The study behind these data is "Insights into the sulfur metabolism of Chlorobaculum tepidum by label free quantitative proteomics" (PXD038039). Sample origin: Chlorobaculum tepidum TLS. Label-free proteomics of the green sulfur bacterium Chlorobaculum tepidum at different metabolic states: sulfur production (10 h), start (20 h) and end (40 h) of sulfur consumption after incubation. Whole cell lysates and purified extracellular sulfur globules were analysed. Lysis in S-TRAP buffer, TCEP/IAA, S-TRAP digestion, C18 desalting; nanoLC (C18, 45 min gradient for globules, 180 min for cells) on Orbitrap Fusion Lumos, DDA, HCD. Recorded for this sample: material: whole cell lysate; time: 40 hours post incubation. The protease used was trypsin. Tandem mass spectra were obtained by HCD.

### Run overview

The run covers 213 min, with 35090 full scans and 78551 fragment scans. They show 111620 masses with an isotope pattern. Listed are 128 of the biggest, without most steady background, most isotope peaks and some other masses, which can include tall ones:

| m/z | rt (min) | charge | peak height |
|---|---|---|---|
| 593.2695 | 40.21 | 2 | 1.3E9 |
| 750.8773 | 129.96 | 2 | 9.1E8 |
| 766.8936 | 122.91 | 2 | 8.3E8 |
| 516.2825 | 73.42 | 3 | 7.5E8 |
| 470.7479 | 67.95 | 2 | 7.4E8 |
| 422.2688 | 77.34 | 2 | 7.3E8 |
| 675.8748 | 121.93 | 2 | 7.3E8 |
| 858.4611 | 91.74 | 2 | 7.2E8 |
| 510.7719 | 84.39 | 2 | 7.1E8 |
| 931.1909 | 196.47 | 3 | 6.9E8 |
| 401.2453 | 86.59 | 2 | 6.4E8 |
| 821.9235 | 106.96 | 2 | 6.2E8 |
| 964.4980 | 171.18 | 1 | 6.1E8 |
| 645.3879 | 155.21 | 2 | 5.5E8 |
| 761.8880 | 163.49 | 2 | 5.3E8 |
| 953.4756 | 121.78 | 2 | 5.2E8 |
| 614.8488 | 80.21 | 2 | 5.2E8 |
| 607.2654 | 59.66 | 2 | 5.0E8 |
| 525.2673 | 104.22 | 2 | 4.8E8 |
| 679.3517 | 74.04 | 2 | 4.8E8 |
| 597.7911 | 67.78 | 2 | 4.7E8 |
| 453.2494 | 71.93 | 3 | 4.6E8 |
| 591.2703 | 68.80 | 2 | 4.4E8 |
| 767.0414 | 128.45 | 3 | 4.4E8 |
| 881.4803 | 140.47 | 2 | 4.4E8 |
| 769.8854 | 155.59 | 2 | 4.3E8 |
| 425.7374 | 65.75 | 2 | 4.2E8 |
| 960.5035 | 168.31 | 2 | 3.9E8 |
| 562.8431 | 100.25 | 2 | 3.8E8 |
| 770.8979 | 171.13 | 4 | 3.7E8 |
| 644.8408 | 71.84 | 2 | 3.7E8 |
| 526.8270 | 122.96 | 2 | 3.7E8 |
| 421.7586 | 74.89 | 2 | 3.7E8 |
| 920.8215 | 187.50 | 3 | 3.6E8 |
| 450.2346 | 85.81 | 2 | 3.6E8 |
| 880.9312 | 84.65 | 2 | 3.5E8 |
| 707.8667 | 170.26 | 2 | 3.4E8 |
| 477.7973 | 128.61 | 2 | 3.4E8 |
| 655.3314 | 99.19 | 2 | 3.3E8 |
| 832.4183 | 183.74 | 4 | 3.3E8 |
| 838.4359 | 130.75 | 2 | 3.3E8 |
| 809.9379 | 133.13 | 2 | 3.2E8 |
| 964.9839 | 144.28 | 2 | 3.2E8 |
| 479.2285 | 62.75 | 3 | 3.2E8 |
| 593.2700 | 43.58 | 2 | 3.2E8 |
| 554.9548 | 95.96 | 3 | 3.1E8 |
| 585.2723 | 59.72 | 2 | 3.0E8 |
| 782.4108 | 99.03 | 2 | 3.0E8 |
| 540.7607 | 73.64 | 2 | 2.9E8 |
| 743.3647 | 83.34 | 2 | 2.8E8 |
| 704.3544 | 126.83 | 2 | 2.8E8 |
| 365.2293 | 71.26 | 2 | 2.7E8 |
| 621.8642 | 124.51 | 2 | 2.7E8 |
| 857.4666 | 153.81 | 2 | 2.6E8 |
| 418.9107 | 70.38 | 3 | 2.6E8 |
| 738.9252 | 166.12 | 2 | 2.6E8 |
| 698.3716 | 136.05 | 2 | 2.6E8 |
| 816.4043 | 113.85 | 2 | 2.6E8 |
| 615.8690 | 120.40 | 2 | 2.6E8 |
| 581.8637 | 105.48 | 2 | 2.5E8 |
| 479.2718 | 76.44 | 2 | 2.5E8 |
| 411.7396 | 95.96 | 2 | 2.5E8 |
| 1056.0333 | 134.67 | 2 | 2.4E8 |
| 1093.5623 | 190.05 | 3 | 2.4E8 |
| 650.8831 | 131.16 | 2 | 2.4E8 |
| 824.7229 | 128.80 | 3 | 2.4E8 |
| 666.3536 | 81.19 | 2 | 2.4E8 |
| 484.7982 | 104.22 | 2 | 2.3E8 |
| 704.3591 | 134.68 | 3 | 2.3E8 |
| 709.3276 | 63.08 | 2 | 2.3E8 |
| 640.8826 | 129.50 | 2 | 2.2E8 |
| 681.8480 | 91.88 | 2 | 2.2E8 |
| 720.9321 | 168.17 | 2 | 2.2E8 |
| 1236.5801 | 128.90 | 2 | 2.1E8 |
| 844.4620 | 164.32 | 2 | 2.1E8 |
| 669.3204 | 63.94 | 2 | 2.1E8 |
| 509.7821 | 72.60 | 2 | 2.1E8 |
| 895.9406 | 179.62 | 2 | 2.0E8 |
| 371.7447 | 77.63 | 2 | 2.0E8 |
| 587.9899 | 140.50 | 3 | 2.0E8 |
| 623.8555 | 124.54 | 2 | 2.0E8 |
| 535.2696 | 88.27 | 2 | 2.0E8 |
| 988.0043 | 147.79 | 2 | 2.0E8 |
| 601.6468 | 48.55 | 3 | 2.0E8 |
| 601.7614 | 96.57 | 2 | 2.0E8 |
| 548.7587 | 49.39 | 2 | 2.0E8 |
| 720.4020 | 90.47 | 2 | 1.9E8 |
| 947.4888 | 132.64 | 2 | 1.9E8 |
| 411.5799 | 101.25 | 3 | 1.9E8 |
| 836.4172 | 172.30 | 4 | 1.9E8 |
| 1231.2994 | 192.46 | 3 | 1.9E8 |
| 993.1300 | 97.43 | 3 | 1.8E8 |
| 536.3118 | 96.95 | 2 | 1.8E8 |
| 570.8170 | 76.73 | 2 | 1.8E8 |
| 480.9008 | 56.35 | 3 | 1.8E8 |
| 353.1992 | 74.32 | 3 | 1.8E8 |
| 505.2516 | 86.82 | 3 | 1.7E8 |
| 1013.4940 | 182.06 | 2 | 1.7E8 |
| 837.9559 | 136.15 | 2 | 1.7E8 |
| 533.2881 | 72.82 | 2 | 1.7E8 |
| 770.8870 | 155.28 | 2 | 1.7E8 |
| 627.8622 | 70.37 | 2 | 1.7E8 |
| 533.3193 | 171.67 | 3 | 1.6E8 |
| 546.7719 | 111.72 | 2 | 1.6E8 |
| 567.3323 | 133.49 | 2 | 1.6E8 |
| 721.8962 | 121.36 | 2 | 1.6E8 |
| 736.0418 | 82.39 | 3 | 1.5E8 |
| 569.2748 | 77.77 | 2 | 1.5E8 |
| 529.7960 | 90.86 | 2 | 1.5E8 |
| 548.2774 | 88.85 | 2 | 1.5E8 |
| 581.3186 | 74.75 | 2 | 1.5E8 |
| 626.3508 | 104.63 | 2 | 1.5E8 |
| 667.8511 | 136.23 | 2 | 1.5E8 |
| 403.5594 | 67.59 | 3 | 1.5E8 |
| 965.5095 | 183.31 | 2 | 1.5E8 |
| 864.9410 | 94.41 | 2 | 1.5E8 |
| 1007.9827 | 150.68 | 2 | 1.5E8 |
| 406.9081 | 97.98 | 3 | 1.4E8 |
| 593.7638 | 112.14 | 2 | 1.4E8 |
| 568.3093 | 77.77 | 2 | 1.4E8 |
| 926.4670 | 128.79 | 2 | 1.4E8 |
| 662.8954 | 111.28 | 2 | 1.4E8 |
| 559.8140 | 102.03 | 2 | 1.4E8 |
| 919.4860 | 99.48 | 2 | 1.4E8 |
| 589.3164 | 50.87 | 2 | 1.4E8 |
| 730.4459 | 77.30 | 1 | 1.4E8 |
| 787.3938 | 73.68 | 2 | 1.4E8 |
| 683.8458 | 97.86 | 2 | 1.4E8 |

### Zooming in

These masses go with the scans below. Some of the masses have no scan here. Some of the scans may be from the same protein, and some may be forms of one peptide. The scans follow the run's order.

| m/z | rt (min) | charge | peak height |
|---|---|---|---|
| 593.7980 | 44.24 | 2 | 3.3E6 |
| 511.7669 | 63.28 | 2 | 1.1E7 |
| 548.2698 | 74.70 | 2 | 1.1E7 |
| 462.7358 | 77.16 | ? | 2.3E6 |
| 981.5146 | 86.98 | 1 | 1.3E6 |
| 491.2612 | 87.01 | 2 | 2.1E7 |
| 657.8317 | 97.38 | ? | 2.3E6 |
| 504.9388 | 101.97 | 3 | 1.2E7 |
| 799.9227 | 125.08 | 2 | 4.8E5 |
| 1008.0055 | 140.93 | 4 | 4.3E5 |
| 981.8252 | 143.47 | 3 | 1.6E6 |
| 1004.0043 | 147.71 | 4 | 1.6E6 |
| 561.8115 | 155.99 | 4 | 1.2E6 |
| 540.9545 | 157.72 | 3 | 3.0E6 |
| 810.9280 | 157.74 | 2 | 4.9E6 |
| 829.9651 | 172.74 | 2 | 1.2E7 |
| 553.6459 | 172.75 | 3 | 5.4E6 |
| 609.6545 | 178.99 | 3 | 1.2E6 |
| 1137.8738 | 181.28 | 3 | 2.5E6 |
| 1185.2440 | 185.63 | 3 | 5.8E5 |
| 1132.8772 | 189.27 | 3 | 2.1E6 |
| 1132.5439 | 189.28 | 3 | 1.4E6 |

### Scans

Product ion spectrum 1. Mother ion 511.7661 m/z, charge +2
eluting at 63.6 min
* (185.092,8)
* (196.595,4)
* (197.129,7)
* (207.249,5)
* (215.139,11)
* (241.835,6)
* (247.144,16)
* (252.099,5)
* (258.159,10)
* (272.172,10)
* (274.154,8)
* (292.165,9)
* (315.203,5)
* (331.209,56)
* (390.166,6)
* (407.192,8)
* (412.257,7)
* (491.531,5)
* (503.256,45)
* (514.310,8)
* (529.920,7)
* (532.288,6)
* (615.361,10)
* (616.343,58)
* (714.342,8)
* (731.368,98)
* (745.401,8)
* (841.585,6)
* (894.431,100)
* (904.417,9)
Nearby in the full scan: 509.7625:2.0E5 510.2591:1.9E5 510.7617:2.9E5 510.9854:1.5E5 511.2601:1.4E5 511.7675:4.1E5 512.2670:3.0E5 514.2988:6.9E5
First choice: KYDLGDVGR (confident)
Peak assignments:
274.15 b2-H2O
292.17 b2
331.21 y3
390.17 b3-NH3
407.19 b3
503.26 y5
616.34 y6
714.34 y7-NH3
731.37 y7
894.43 y8

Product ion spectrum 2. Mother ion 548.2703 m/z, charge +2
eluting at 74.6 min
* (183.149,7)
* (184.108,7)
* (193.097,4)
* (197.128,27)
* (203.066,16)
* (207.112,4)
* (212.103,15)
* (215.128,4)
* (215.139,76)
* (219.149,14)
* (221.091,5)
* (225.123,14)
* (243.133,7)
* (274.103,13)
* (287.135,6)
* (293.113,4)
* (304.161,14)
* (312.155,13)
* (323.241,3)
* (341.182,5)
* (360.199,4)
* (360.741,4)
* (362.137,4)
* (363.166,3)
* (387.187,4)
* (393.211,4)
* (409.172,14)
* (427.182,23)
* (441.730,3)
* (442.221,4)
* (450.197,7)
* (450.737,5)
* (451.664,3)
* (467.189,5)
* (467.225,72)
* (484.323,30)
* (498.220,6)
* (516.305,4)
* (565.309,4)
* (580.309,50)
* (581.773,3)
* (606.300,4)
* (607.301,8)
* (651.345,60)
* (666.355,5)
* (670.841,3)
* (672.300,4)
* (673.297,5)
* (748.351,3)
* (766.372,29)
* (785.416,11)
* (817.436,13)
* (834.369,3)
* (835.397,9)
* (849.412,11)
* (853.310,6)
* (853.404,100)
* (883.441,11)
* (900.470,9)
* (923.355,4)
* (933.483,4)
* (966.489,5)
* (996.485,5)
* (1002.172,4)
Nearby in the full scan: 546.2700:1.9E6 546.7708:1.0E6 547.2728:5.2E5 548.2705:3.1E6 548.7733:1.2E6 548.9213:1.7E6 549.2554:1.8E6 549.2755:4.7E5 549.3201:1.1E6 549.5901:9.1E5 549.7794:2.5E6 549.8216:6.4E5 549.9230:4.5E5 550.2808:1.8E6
First choice: ELSDAIYER (confident)
Peak assignments:
203.07 internal SD
215.14 a2
225.12 b2-H2O
243.13 b2
274.10 internal SDA
287.14 y2-NH3
293.11 internal YE
304.16 y2
312.16 b3-H2O
387.19 internal LSDA
427.18 b4-H2O
450.20 y3-NH3
467.23 y3
498.22 b5-H2O
580.31 y4
651.35 y5
766.37 y6
835.40 y7-H2O
853.40 y7
966.49 y8

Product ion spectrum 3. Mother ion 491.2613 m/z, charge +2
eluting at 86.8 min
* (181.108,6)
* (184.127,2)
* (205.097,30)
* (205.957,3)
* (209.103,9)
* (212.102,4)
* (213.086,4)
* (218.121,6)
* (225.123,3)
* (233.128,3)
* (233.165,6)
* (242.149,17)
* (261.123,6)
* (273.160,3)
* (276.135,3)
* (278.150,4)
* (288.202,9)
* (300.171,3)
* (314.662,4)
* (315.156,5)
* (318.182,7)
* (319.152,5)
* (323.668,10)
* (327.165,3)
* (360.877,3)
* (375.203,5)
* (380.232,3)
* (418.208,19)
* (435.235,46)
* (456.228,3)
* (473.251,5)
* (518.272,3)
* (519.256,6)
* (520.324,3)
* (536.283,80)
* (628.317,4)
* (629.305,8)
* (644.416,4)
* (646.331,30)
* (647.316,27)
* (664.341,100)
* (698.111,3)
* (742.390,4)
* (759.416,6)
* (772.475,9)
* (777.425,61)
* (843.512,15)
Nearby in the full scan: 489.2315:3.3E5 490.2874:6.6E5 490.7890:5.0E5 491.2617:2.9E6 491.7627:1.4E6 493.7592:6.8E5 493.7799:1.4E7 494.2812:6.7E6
First choice: GFIQTPYR (confident)
Peak assignments:
205.10 b2
233.13 internal PY-CO
242.15 internal IQ
261.12 internal PY
300.17 b3-H2O
318.18 b3
323.67 y5-H2O++
327.17 internal QTP
418.21 y3-NH3
435.24 y3
518.27 y4-H2O
519.26 y4-NH3
536.28 y4
646.33 y5-H2O
647.32 y5-NH3
664.34 y5
759.42 y6-H2O
777.43 y6

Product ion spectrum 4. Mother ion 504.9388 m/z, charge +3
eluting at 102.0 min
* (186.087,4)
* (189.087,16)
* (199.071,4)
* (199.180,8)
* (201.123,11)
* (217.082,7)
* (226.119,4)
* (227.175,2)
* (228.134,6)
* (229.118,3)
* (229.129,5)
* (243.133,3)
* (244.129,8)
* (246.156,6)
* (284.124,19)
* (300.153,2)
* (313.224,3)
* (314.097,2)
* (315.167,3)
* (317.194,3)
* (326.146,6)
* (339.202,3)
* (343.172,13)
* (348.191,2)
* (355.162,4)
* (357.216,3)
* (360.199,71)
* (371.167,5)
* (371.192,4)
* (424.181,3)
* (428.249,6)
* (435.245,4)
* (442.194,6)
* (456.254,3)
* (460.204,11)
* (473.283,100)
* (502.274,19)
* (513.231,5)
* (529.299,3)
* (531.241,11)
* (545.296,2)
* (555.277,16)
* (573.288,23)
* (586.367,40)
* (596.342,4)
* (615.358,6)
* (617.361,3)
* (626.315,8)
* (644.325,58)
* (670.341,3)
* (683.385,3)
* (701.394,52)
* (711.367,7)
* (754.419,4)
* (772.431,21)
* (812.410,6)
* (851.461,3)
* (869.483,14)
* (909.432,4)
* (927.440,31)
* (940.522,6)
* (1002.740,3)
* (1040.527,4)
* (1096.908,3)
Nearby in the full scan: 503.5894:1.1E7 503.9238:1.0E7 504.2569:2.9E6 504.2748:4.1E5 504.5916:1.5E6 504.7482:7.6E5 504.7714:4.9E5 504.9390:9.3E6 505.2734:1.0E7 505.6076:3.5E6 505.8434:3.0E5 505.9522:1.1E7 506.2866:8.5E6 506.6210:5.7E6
First choice: DTDKIAPADLINAR (confident)
Peak assignments:
186.09 internal NA
189.09 a2
199.07 b2-H2O
199.18 internal LI-CO
201.12 internal DL-CO
217.08 b2
227.18 internal LI
228.13 internal IN
229.12 internal DL
229.13 y2-NH3
244.13 internal DK
246.16 y2
284.12 internal PAD
300.15 internal ADL
313.22 internal KIA
314.10 b3-H2O
343.17 y3-NH3
355.16 internal APAD
357.22 internal DKI
360.20 y3
371.19 b7++
428.25 internal DKIA
435.25 y8++
442.19 b4-H2O
456.25 y4-NH3
460.20 b4
473.28 y4
545.30 a5
555.28 b5-H2O
573.29 b5
586.37 y5
626.32 b6-H2O
644.33 b6
683.39 y6-H2O
701.39 y6
754.42 y7-H2O
772.43 y7
812.41 b8
869.48 y8
909.43 b9-H2O
927.44 b9
940.52 y9
1040.53 b10

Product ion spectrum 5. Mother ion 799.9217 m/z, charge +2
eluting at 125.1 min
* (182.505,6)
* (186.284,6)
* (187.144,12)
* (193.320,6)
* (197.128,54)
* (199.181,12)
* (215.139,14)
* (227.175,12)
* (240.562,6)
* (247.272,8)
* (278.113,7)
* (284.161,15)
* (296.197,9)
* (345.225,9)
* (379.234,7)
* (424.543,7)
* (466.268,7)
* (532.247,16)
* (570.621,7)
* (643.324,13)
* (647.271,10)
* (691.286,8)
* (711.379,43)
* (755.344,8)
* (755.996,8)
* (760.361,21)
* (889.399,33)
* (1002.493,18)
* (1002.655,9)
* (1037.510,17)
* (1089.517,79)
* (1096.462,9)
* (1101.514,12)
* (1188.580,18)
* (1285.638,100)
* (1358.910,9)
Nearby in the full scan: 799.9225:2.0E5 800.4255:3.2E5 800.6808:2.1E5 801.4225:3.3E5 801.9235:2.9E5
First choice: ITVPVSIELDENNR (confident)
Peak assignments:
187.14 a2
197.13 b2-H2O
215.14 b2
284.16 internal PVS
296.20 b3-H2O
532.25 y4
643.32 y11++
647.27 y5
760.36 y6
889.40 y7
1002.49 y8
1089.52 y9
1188.58 y10
1285.64 y11

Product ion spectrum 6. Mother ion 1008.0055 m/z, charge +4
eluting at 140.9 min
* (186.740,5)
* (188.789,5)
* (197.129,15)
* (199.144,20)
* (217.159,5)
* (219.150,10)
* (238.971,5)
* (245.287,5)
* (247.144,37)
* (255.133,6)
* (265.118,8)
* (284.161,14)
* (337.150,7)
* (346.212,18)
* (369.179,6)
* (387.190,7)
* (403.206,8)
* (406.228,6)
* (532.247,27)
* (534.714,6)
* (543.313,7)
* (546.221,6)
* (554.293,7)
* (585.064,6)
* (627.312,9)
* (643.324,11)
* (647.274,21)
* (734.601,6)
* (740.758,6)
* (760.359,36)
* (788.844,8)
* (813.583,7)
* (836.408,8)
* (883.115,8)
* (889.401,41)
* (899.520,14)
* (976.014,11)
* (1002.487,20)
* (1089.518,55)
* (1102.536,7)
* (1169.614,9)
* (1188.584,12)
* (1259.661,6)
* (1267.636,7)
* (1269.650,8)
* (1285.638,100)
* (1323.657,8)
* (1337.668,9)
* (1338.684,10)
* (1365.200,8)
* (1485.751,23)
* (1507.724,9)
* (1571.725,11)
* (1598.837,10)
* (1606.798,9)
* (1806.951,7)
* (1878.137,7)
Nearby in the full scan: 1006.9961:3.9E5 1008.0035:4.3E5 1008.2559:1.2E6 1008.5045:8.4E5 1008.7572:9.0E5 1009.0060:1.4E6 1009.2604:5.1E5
Compared with scan 5, the neutral mass is about 2430.16 Da heavier. The peaks in common include that scan's y5, y6, y7, y8, y9, y10, y11 and y11++.
First choice: VVENGQVTDKVVM(ox)LSAEDEENKITVPVSIELDENNR (probable)
Peak assignments:
197.13 internal VP
199.14 b2
284.16 internal PVS
403.21 y3
532.25 y4
627.31 b6
643.32 y11++
647.27 y5
760.36 y6
889.40 y7
1002.49 y8
1089.52 y9
1169.61 b11
1188.58 y10
1267.64 y11-H2O
1285.64 y11
1485.75 y13
1598.84 y14

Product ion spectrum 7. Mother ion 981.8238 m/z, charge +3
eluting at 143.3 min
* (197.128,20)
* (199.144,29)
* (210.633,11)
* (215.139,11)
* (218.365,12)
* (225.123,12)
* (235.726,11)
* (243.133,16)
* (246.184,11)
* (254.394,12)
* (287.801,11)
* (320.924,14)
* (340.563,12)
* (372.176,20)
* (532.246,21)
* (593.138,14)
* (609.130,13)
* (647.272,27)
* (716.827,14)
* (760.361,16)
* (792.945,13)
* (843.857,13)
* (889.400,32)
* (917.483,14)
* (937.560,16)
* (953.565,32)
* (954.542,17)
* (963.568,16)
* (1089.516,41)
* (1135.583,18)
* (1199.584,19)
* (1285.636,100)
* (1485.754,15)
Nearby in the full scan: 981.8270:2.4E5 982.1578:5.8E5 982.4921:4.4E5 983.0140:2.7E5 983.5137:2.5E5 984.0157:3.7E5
Relative to scan 5, this peptide measures about 1344.62 Da heavier. The peaks in common include scan 5's y4, y5, y6, y7, y9 and y11.
First choice: VVMLSAEDEENKITVPVSIELDENNR (probable)
Peak assignments:
197.13 internal VP
199.14 b2
215.14 internal IT
225.12 internal IE-H2O
243.13 internal IE
532.25 y4
647.27 y5
760.36 y6
889.40 y7
1089.52 y9
1285.64 y11
1485.75 y13

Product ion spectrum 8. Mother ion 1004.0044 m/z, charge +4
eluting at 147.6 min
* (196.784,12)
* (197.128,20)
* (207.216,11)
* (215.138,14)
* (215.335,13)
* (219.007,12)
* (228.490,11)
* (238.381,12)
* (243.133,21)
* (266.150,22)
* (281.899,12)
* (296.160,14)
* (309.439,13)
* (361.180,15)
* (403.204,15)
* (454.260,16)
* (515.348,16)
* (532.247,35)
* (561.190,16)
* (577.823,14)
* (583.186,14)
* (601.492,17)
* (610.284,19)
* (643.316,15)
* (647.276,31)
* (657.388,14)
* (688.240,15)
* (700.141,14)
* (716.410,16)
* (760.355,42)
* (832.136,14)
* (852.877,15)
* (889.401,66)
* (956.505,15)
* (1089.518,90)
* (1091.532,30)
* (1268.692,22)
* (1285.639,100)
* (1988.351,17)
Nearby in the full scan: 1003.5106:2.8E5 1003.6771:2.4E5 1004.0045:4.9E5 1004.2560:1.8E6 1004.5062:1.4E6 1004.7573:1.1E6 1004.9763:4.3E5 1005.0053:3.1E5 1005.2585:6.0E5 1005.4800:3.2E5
Relative to scan 6, this peptide measures about 16.00 Da lighter. Shared peaks include that scan's y3, y4, y5, y6, y7, y9, y11 and y11++.
First choice: VVENGQVTDKVVMLSAEDEENKITVPVSIELDENNR (possible)
Peak assignments:
197.13 internal VP
215.14 internal IT
243.13 internal IE
403.20 y3
532.25 y4
610.28 b6-NH3
643.32 y11++
647.28 y5
760.36 y6
889.40 y7
1089.52 y9
1268.69 b12
1285.64 y11

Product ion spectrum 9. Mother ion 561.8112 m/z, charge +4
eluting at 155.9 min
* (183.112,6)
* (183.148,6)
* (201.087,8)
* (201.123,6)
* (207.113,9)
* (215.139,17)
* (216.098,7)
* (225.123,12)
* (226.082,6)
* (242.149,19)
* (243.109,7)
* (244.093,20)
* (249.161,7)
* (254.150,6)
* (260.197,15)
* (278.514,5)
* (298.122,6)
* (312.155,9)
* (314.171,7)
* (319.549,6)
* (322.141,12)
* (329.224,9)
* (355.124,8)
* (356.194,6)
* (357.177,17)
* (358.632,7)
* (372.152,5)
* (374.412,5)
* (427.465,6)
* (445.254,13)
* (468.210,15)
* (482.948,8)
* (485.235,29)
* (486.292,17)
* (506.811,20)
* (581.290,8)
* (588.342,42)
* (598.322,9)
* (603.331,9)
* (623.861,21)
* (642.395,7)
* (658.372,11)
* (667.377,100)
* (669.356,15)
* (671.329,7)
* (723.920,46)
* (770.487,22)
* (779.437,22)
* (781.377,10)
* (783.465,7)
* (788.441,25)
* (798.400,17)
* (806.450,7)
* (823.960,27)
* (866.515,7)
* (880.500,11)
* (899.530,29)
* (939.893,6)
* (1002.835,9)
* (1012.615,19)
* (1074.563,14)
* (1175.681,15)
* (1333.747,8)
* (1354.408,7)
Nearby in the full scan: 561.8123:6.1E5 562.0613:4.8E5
First choice: LQNELAELSAYLEKRPELK (confident)
Peak assignments:
183.11 internal LS-H2O
201.09 internal AE
201.12 internal LS
216.10 internal NE-CO
225.12 b2-NH3
226.08 internal NE-H2O
242.15 b2
243.11 internal QN
244.09 internal NE
260.20 y2
314.17 internal ELA
322.14 internal SAY
356.19 b3
357.18 internal NEL
372.15 internal QNE
445.25 y11+++
468.21 b4-NH3
482.95 y12+++
485.24 b4
486.29 y4
506.81 y8++
581.29 b5-NH3
588.34 y9++
598.32 b5
623.86 y10++
642.40 y5
658.37 y11-H2O++
667.38 y11++
669.36 b6
723.92 y12++
770.49 y6
779.44 y13-H2O++
781.38 b7-NH3
788.44 y13++
798.40 b7
823.96 y14++
880.50 y15++
899.53 y7
1012.62 y8
1175.68 y9
1333.75 y11

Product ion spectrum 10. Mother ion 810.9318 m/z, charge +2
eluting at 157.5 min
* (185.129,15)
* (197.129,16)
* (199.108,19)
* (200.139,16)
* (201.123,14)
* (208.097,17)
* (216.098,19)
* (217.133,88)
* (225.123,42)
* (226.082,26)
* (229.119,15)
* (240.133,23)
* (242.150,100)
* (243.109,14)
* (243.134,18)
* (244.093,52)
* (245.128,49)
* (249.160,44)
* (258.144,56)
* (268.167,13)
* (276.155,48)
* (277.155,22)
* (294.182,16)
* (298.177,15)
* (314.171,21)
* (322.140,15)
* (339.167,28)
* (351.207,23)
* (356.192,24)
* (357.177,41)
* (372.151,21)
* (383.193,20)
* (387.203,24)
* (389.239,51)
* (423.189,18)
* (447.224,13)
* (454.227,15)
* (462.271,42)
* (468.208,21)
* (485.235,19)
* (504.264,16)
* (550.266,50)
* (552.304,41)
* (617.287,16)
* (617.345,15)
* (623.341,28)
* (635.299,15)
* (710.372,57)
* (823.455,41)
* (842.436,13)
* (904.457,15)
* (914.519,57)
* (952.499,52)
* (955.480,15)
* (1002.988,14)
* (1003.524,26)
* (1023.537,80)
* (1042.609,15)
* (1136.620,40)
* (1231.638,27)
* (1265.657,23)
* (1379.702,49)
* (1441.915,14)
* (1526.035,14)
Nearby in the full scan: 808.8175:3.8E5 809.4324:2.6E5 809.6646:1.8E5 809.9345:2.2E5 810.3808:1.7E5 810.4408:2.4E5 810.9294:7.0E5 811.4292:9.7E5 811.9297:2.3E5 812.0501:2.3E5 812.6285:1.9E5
Against scan 9, this peptide measures about 623.37 Da lighter. Recurring here: that scan's b2, b3 and b4. Shifted by that mass: scan 9's y7 to 276.16 (y2 here), y8 to 389.24 (y3 here), y9 to 552.30 (y4 here), y11 to 710.37 (y6 here).
First choice: LQNELAELSAYLEK (probable)
Peak assignments:
185.13 internal LA
201.12 internal LS
216.10 internal NE-CO
225.12 b2-NH3
226.08 internal NE-H2O
242.15 b2
243.11 internal QN
243.13 internal EL
244.09 internal NE
249.16 internal YL-CO
258.14 y2-H2O
276.16 y2
277.16 internal YL
314.17 internal ELA
322.14 internal SAY
339.17 b3-NH3
356.19 b3
357.18 internal NEL
372.15 internal QNE
389.24 y3
468.21 b4-NH3
485.24 b4
552.30 y4
623.34 y5
710.37 y6
823.46 y7
952.50 y8
1023.54 y9
1136.62 y10
1265.66 y11
1379.70 y12

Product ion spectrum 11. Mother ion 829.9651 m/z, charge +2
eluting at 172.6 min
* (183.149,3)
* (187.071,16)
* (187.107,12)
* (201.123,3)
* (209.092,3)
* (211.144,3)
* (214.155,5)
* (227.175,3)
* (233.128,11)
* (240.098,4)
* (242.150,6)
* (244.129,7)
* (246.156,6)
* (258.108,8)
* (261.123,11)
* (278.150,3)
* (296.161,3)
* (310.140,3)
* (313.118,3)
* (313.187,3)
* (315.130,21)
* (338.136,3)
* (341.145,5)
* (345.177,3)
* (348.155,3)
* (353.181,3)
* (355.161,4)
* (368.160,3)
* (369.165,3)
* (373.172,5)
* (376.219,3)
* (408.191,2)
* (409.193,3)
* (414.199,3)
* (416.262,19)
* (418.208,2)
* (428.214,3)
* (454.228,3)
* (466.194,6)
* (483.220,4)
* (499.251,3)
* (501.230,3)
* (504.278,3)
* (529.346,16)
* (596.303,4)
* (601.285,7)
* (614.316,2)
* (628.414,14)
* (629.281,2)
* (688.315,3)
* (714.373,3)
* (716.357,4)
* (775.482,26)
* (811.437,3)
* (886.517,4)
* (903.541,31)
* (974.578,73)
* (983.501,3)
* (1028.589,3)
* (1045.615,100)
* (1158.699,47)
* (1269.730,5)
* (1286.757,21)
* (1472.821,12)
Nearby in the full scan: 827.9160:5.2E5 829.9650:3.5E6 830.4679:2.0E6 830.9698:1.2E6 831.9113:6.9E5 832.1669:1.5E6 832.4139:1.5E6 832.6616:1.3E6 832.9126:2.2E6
First choice: SVGEQLAAQFVIGLAR (confident)
Peak assignments:
187.07 internal GE
187.11 b2
214.16 internal QL-CO
240.10 internal EQ-H2O
242.15 internal QL
244.13 b3
246.16 y2
258.11 internal EQ
313.19 internal QLA
315.13 internal GEQ
345.18 a4
355.16 b4-H2O
373.17 b4
414.20 internal VGEQ
416.26 y4
418.21 internal AAQF
428.21 internal GEQL
483.22 b5-H2O
501.23 b5
529.35 y5
596.30 b6-H2O
614.32 b6
628.41 y6
775.48 y7
886.52 y8-NH3
903.54 y8
974.58 y9
1028.59 y10-NH3
1045.62 y10
1158.70 y11
1269.73 y12-NH3
1286.76 y12
1472.82 y14

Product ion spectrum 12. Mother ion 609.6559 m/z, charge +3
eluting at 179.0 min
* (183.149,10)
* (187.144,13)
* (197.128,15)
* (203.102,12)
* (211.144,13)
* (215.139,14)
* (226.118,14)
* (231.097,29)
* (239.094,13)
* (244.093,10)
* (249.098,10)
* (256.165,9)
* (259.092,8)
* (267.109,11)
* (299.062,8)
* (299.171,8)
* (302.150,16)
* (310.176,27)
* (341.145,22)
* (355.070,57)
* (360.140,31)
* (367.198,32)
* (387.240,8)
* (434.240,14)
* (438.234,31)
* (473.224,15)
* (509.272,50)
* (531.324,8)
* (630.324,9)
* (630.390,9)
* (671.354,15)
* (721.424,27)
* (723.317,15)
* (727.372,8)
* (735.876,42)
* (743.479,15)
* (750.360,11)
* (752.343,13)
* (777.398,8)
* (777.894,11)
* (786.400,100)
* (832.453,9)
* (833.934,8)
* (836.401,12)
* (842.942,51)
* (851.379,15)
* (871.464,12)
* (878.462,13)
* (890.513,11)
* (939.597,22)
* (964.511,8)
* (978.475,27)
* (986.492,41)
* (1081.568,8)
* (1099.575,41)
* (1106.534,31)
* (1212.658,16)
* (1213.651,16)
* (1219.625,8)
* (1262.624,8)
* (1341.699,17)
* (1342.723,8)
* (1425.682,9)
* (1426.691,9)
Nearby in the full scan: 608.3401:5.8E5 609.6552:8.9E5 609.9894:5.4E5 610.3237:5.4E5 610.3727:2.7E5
First choice: AAITEEIIDQIVAAGYK, carrying a sodium ion in place of a proton (+21.982 Da) at an undetermined site (probable)
Peak assignments:
187.14 internal IT-CO
197.13 internal IT-H2O
203.10 internal TE-CO
215.14 internal IT
231.10 internal TE
256.17 b3
259.09 internal EE
299.17 internal VAAG
310.18 y2
360.14 internal TEE
367.20 y3
438.23 y4
473.22 internal ITEE
509.27 y5
671.35 y12++
721.42 y7
735.88 y13++
777.40 y14-H2O++
777.89 y14-NH3++
786.40 y14++
832.45 y8-NH3
833.93 y15-H2O++
842.94 y15++
878.46 y16++
978.48 b9
986.49 y9
1081.57 y10-H2O
1099.58 y10
1106.53 b10
1212.66 y11
1213.65 y11 13C
1219.63 b11
1341.70 y12

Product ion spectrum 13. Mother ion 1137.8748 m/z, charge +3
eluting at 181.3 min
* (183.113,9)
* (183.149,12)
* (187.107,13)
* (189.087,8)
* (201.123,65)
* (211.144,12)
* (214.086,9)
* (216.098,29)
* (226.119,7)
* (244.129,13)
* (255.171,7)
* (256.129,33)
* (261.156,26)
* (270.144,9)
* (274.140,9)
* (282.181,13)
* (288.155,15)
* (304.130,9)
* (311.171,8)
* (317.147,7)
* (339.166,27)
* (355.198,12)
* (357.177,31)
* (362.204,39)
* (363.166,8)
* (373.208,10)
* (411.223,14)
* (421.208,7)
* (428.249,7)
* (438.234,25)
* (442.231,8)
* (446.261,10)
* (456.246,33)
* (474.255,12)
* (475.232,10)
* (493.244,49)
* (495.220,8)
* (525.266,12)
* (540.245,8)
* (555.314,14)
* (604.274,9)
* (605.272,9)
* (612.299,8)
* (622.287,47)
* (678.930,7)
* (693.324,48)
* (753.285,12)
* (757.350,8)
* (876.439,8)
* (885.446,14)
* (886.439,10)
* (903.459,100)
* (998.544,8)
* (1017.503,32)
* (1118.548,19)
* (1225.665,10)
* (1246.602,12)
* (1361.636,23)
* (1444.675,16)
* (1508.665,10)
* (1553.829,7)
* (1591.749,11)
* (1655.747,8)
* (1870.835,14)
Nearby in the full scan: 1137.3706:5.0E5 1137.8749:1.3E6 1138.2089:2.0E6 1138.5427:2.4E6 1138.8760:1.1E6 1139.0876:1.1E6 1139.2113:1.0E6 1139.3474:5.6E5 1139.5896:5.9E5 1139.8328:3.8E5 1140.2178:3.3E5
First choice: TVSSVVSSFFATSQLSQFM(ox)DQTNPLAEMTNK (confident)
Peak assignments:
183.11 b2-H2O
183.15 internal PL-CO
187.11 internal VS
189.09 internal TS
201.12 b2
211.14 internal PL
216.10 internal SQ
244.13 y2-NH3
256.13 internal VSS-H2O
261.16 y2
270.14 b3-H2O
274.14 internal VSS
282.18 internal PLA
288.16 b3
317.15 internal TSQ
357.18 b4-H2O
362.20 y3
363.17 internal SQF
373.21 internal VSSV
411.22 internal PLAE
421.21 internal VSSF
446.26 a5
456.25 b5-H2O
474.26 b5
475.23 y4-H2O
493.24 y4
555.31 b6-H2O
604.27 y5-H2O
622.29 y5
693.32 y6
876.44 b9-H2O
885.45 y8-H2O
886.44 y8-NH3
903.46 y8
1017.50 y9
1118.55 y10
1246.60 y11
1361.64 y12
1444.68 y13-CH4SO
1508.67 y13
1591.75 y14-CH4SO
1655.75 y14
1870.84 y16

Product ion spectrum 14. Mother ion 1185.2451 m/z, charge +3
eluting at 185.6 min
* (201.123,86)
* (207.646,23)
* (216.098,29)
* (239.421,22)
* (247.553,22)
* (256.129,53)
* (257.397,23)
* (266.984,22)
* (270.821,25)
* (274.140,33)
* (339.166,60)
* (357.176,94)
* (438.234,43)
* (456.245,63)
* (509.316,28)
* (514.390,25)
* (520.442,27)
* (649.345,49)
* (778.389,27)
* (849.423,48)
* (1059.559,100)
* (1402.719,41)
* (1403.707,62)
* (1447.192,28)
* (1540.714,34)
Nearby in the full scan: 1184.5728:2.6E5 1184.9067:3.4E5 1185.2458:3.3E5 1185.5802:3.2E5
First choice: TVSSVVSSFFATSQLSQFMDQTNPLAEMTNKR picked at isotope +2 (possible)
Peak assignments:
201.12 b2
216.10 internal SQ
256.13 internal VSS-H2O
274.14 internal VSS
357.18 b4-H2O
456.25 b5-H2O
649.35 y5
778.39 y6
849.42 y7
1059.56 y9
1402.72 y12

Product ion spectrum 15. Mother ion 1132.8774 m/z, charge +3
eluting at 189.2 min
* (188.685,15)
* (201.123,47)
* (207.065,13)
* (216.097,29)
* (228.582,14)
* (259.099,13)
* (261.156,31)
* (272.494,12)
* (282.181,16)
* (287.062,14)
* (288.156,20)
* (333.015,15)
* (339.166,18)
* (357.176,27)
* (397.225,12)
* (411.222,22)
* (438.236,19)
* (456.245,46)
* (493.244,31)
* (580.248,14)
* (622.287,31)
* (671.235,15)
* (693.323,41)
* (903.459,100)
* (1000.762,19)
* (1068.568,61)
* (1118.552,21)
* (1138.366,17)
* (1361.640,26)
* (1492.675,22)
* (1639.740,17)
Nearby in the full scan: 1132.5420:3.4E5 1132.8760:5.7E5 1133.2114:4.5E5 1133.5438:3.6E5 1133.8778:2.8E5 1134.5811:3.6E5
First choice: TVSSVVSSFFATSQLSQFMDQTNPLAEMTNK picked at isotope +1 (probable)
Peak assignments:
201.12 b2
216.10 internal SQ
261.16 y2
282.18 internal PLA
288.16 b3
357.18 b4-H2O
411.22 internal PLAE
456.25 b5-H2O
493.24 y4
622.29 y5
693.32 y6
903.46 y8
1118.55 y10
1361.64 y12
1492.68 y13
1639.74 y14

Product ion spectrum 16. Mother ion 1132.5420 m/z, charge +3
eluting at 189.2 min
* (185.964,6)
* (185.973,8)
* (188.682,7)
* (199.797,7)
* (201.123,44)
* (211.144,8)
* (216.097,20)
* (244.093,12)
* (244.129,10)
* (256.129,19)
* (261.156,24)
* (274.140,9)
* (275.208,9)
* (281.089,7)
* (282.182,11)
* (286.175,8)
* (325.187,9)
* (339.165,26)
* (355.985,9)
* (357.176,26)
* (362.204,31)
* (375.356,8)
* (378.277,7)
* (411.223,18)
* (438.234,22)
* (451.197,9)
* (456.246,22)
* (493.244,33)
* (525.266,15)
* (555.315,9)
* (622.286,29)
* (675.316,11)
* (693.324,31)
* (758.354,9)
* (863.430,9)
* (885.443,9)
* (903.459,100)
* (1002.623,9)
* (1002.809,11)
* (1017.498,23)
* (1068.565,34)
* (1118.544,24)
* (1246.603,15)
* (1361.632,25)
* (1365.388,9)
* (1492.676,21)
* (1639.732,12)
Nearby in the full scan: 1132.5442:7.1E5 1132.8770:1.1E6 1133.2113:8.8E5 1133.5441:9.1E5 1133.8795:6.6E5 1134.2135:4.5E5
Compared with scan 13, the neutral mass is about 16.00 Da lighter. Recurring here: that scan's y4, y5, y6, y8, y9, y10, y11 and y12. Shifted by that mass: that scan's y13 to 1492.68, y14 to 1639.73.
First choice: TVSSVVSSFFATSQLSQFMDQTNPLAEMTNK (probable)
Peak assignments:
201.12 b2
211.14 internal PL
216.10 internal SQ
244.09 internal DQ
244.13 y2-NH3
256.13 internal VSS-H2O
261.16 y2
274.14 internal VSS
282.18 internal PLA
286.18 internal SVV
325.19 internal NPL
357.18 b4-H2O
362.20 y3
411.22 internal PLAE
456.25 b5-H2O
493.24 y4
555.32 b6-H2O
622.29 y5
675.32 y6-H2O
693.32 y6
885.44 y8-H2O
903.46 y8
1017.50 y9
1118.54 y10
1246.60 y11
1361.63 y12
1492.68 y13
1639.73 y14

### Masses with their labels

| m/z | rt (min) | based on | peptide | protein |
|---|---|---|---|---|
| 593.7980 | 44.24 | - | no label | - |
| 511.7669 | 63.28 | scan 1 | KYDLGDVGR | rpoB |
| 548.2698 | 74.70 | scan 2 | ELSDAIYER | rpoB |
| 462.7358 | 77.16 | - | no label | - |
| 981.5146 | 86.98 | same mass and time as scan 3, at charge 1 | GFIQTPYR | rpoB |
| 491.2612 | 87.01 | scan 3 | GFIQTPYR | rpoB |
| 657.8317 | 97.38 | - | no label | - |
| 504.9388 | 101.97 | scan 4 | DTDKIAPADLINAR | rpoB |
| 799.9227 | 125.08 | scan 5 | ITVPVSIELDENNR | rpoB |
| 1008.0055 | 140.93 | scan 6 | VVENGQVTDKVVM(ox)LSAEDEENKITVPVSIELDENNR | rpoB |
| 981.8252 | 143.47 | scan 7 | VVMLSAEDEENKITVPVSIELDENNR | rpoB |
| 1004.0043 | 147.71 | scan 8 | VVENGQVTDKVVMLSAEDEENKITVPVSIELDENNR (uncertain) | rpoB, if the peptide is right |
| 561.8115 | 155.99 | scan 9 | LQNELAELSAYLEKRPELK | rpoB |
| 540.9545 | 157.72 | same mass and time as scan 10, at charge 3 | LQNELAELSAYLEK | rpoB |
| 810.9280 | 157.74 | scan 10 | LQNELAELSAYLEK | rpoB |
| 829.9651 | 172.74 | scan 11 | SVGEQLAAQFVIGLAR | rpoB |
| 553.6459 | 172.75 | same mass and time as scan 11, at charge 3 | SVGEQLAAQFVIGLAR | rpoB |
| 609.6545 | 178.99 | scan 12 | AAITEEIIDQIVAAGYK with a sodium ion in place of a proton (+21.982 Da); the site is not settled | rpoB |
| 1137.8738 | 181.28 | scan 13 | TVSSVVSSFFATSQLSQFM(ox)DQTNPLAEMTNK | rpoB |
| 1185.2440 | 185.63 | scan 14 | TVSSVVSSFFATSQLSQFMDQTNPLAEMTNKR picked at isotope +2 (uncertain) | rpoB, if the peptide is right |
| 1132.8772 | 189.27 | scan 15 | TVSSVVSSFFATSQLSQFMDQTNPLAEMTNK picked at isotope +1 | rpoB |
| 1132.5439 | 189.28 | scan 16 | TVSSVVSSFFATSQLSQFMDQTNPLAEMTNK | rpoB |

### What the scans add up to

- Scans 1, 2, 3, 4, 5, 6, 7, 9, 10, 11, 12, 13, 15 and 16: 12 peptides of DNA-directed RNA polymerase subunit beta (rpoB, Q8KG15). These scans cover residues 264-280, 346-354, 361-388, 443-458, 471-515 and 573-616 of its 1303 residues. Scans 8 and 14 may belong here too.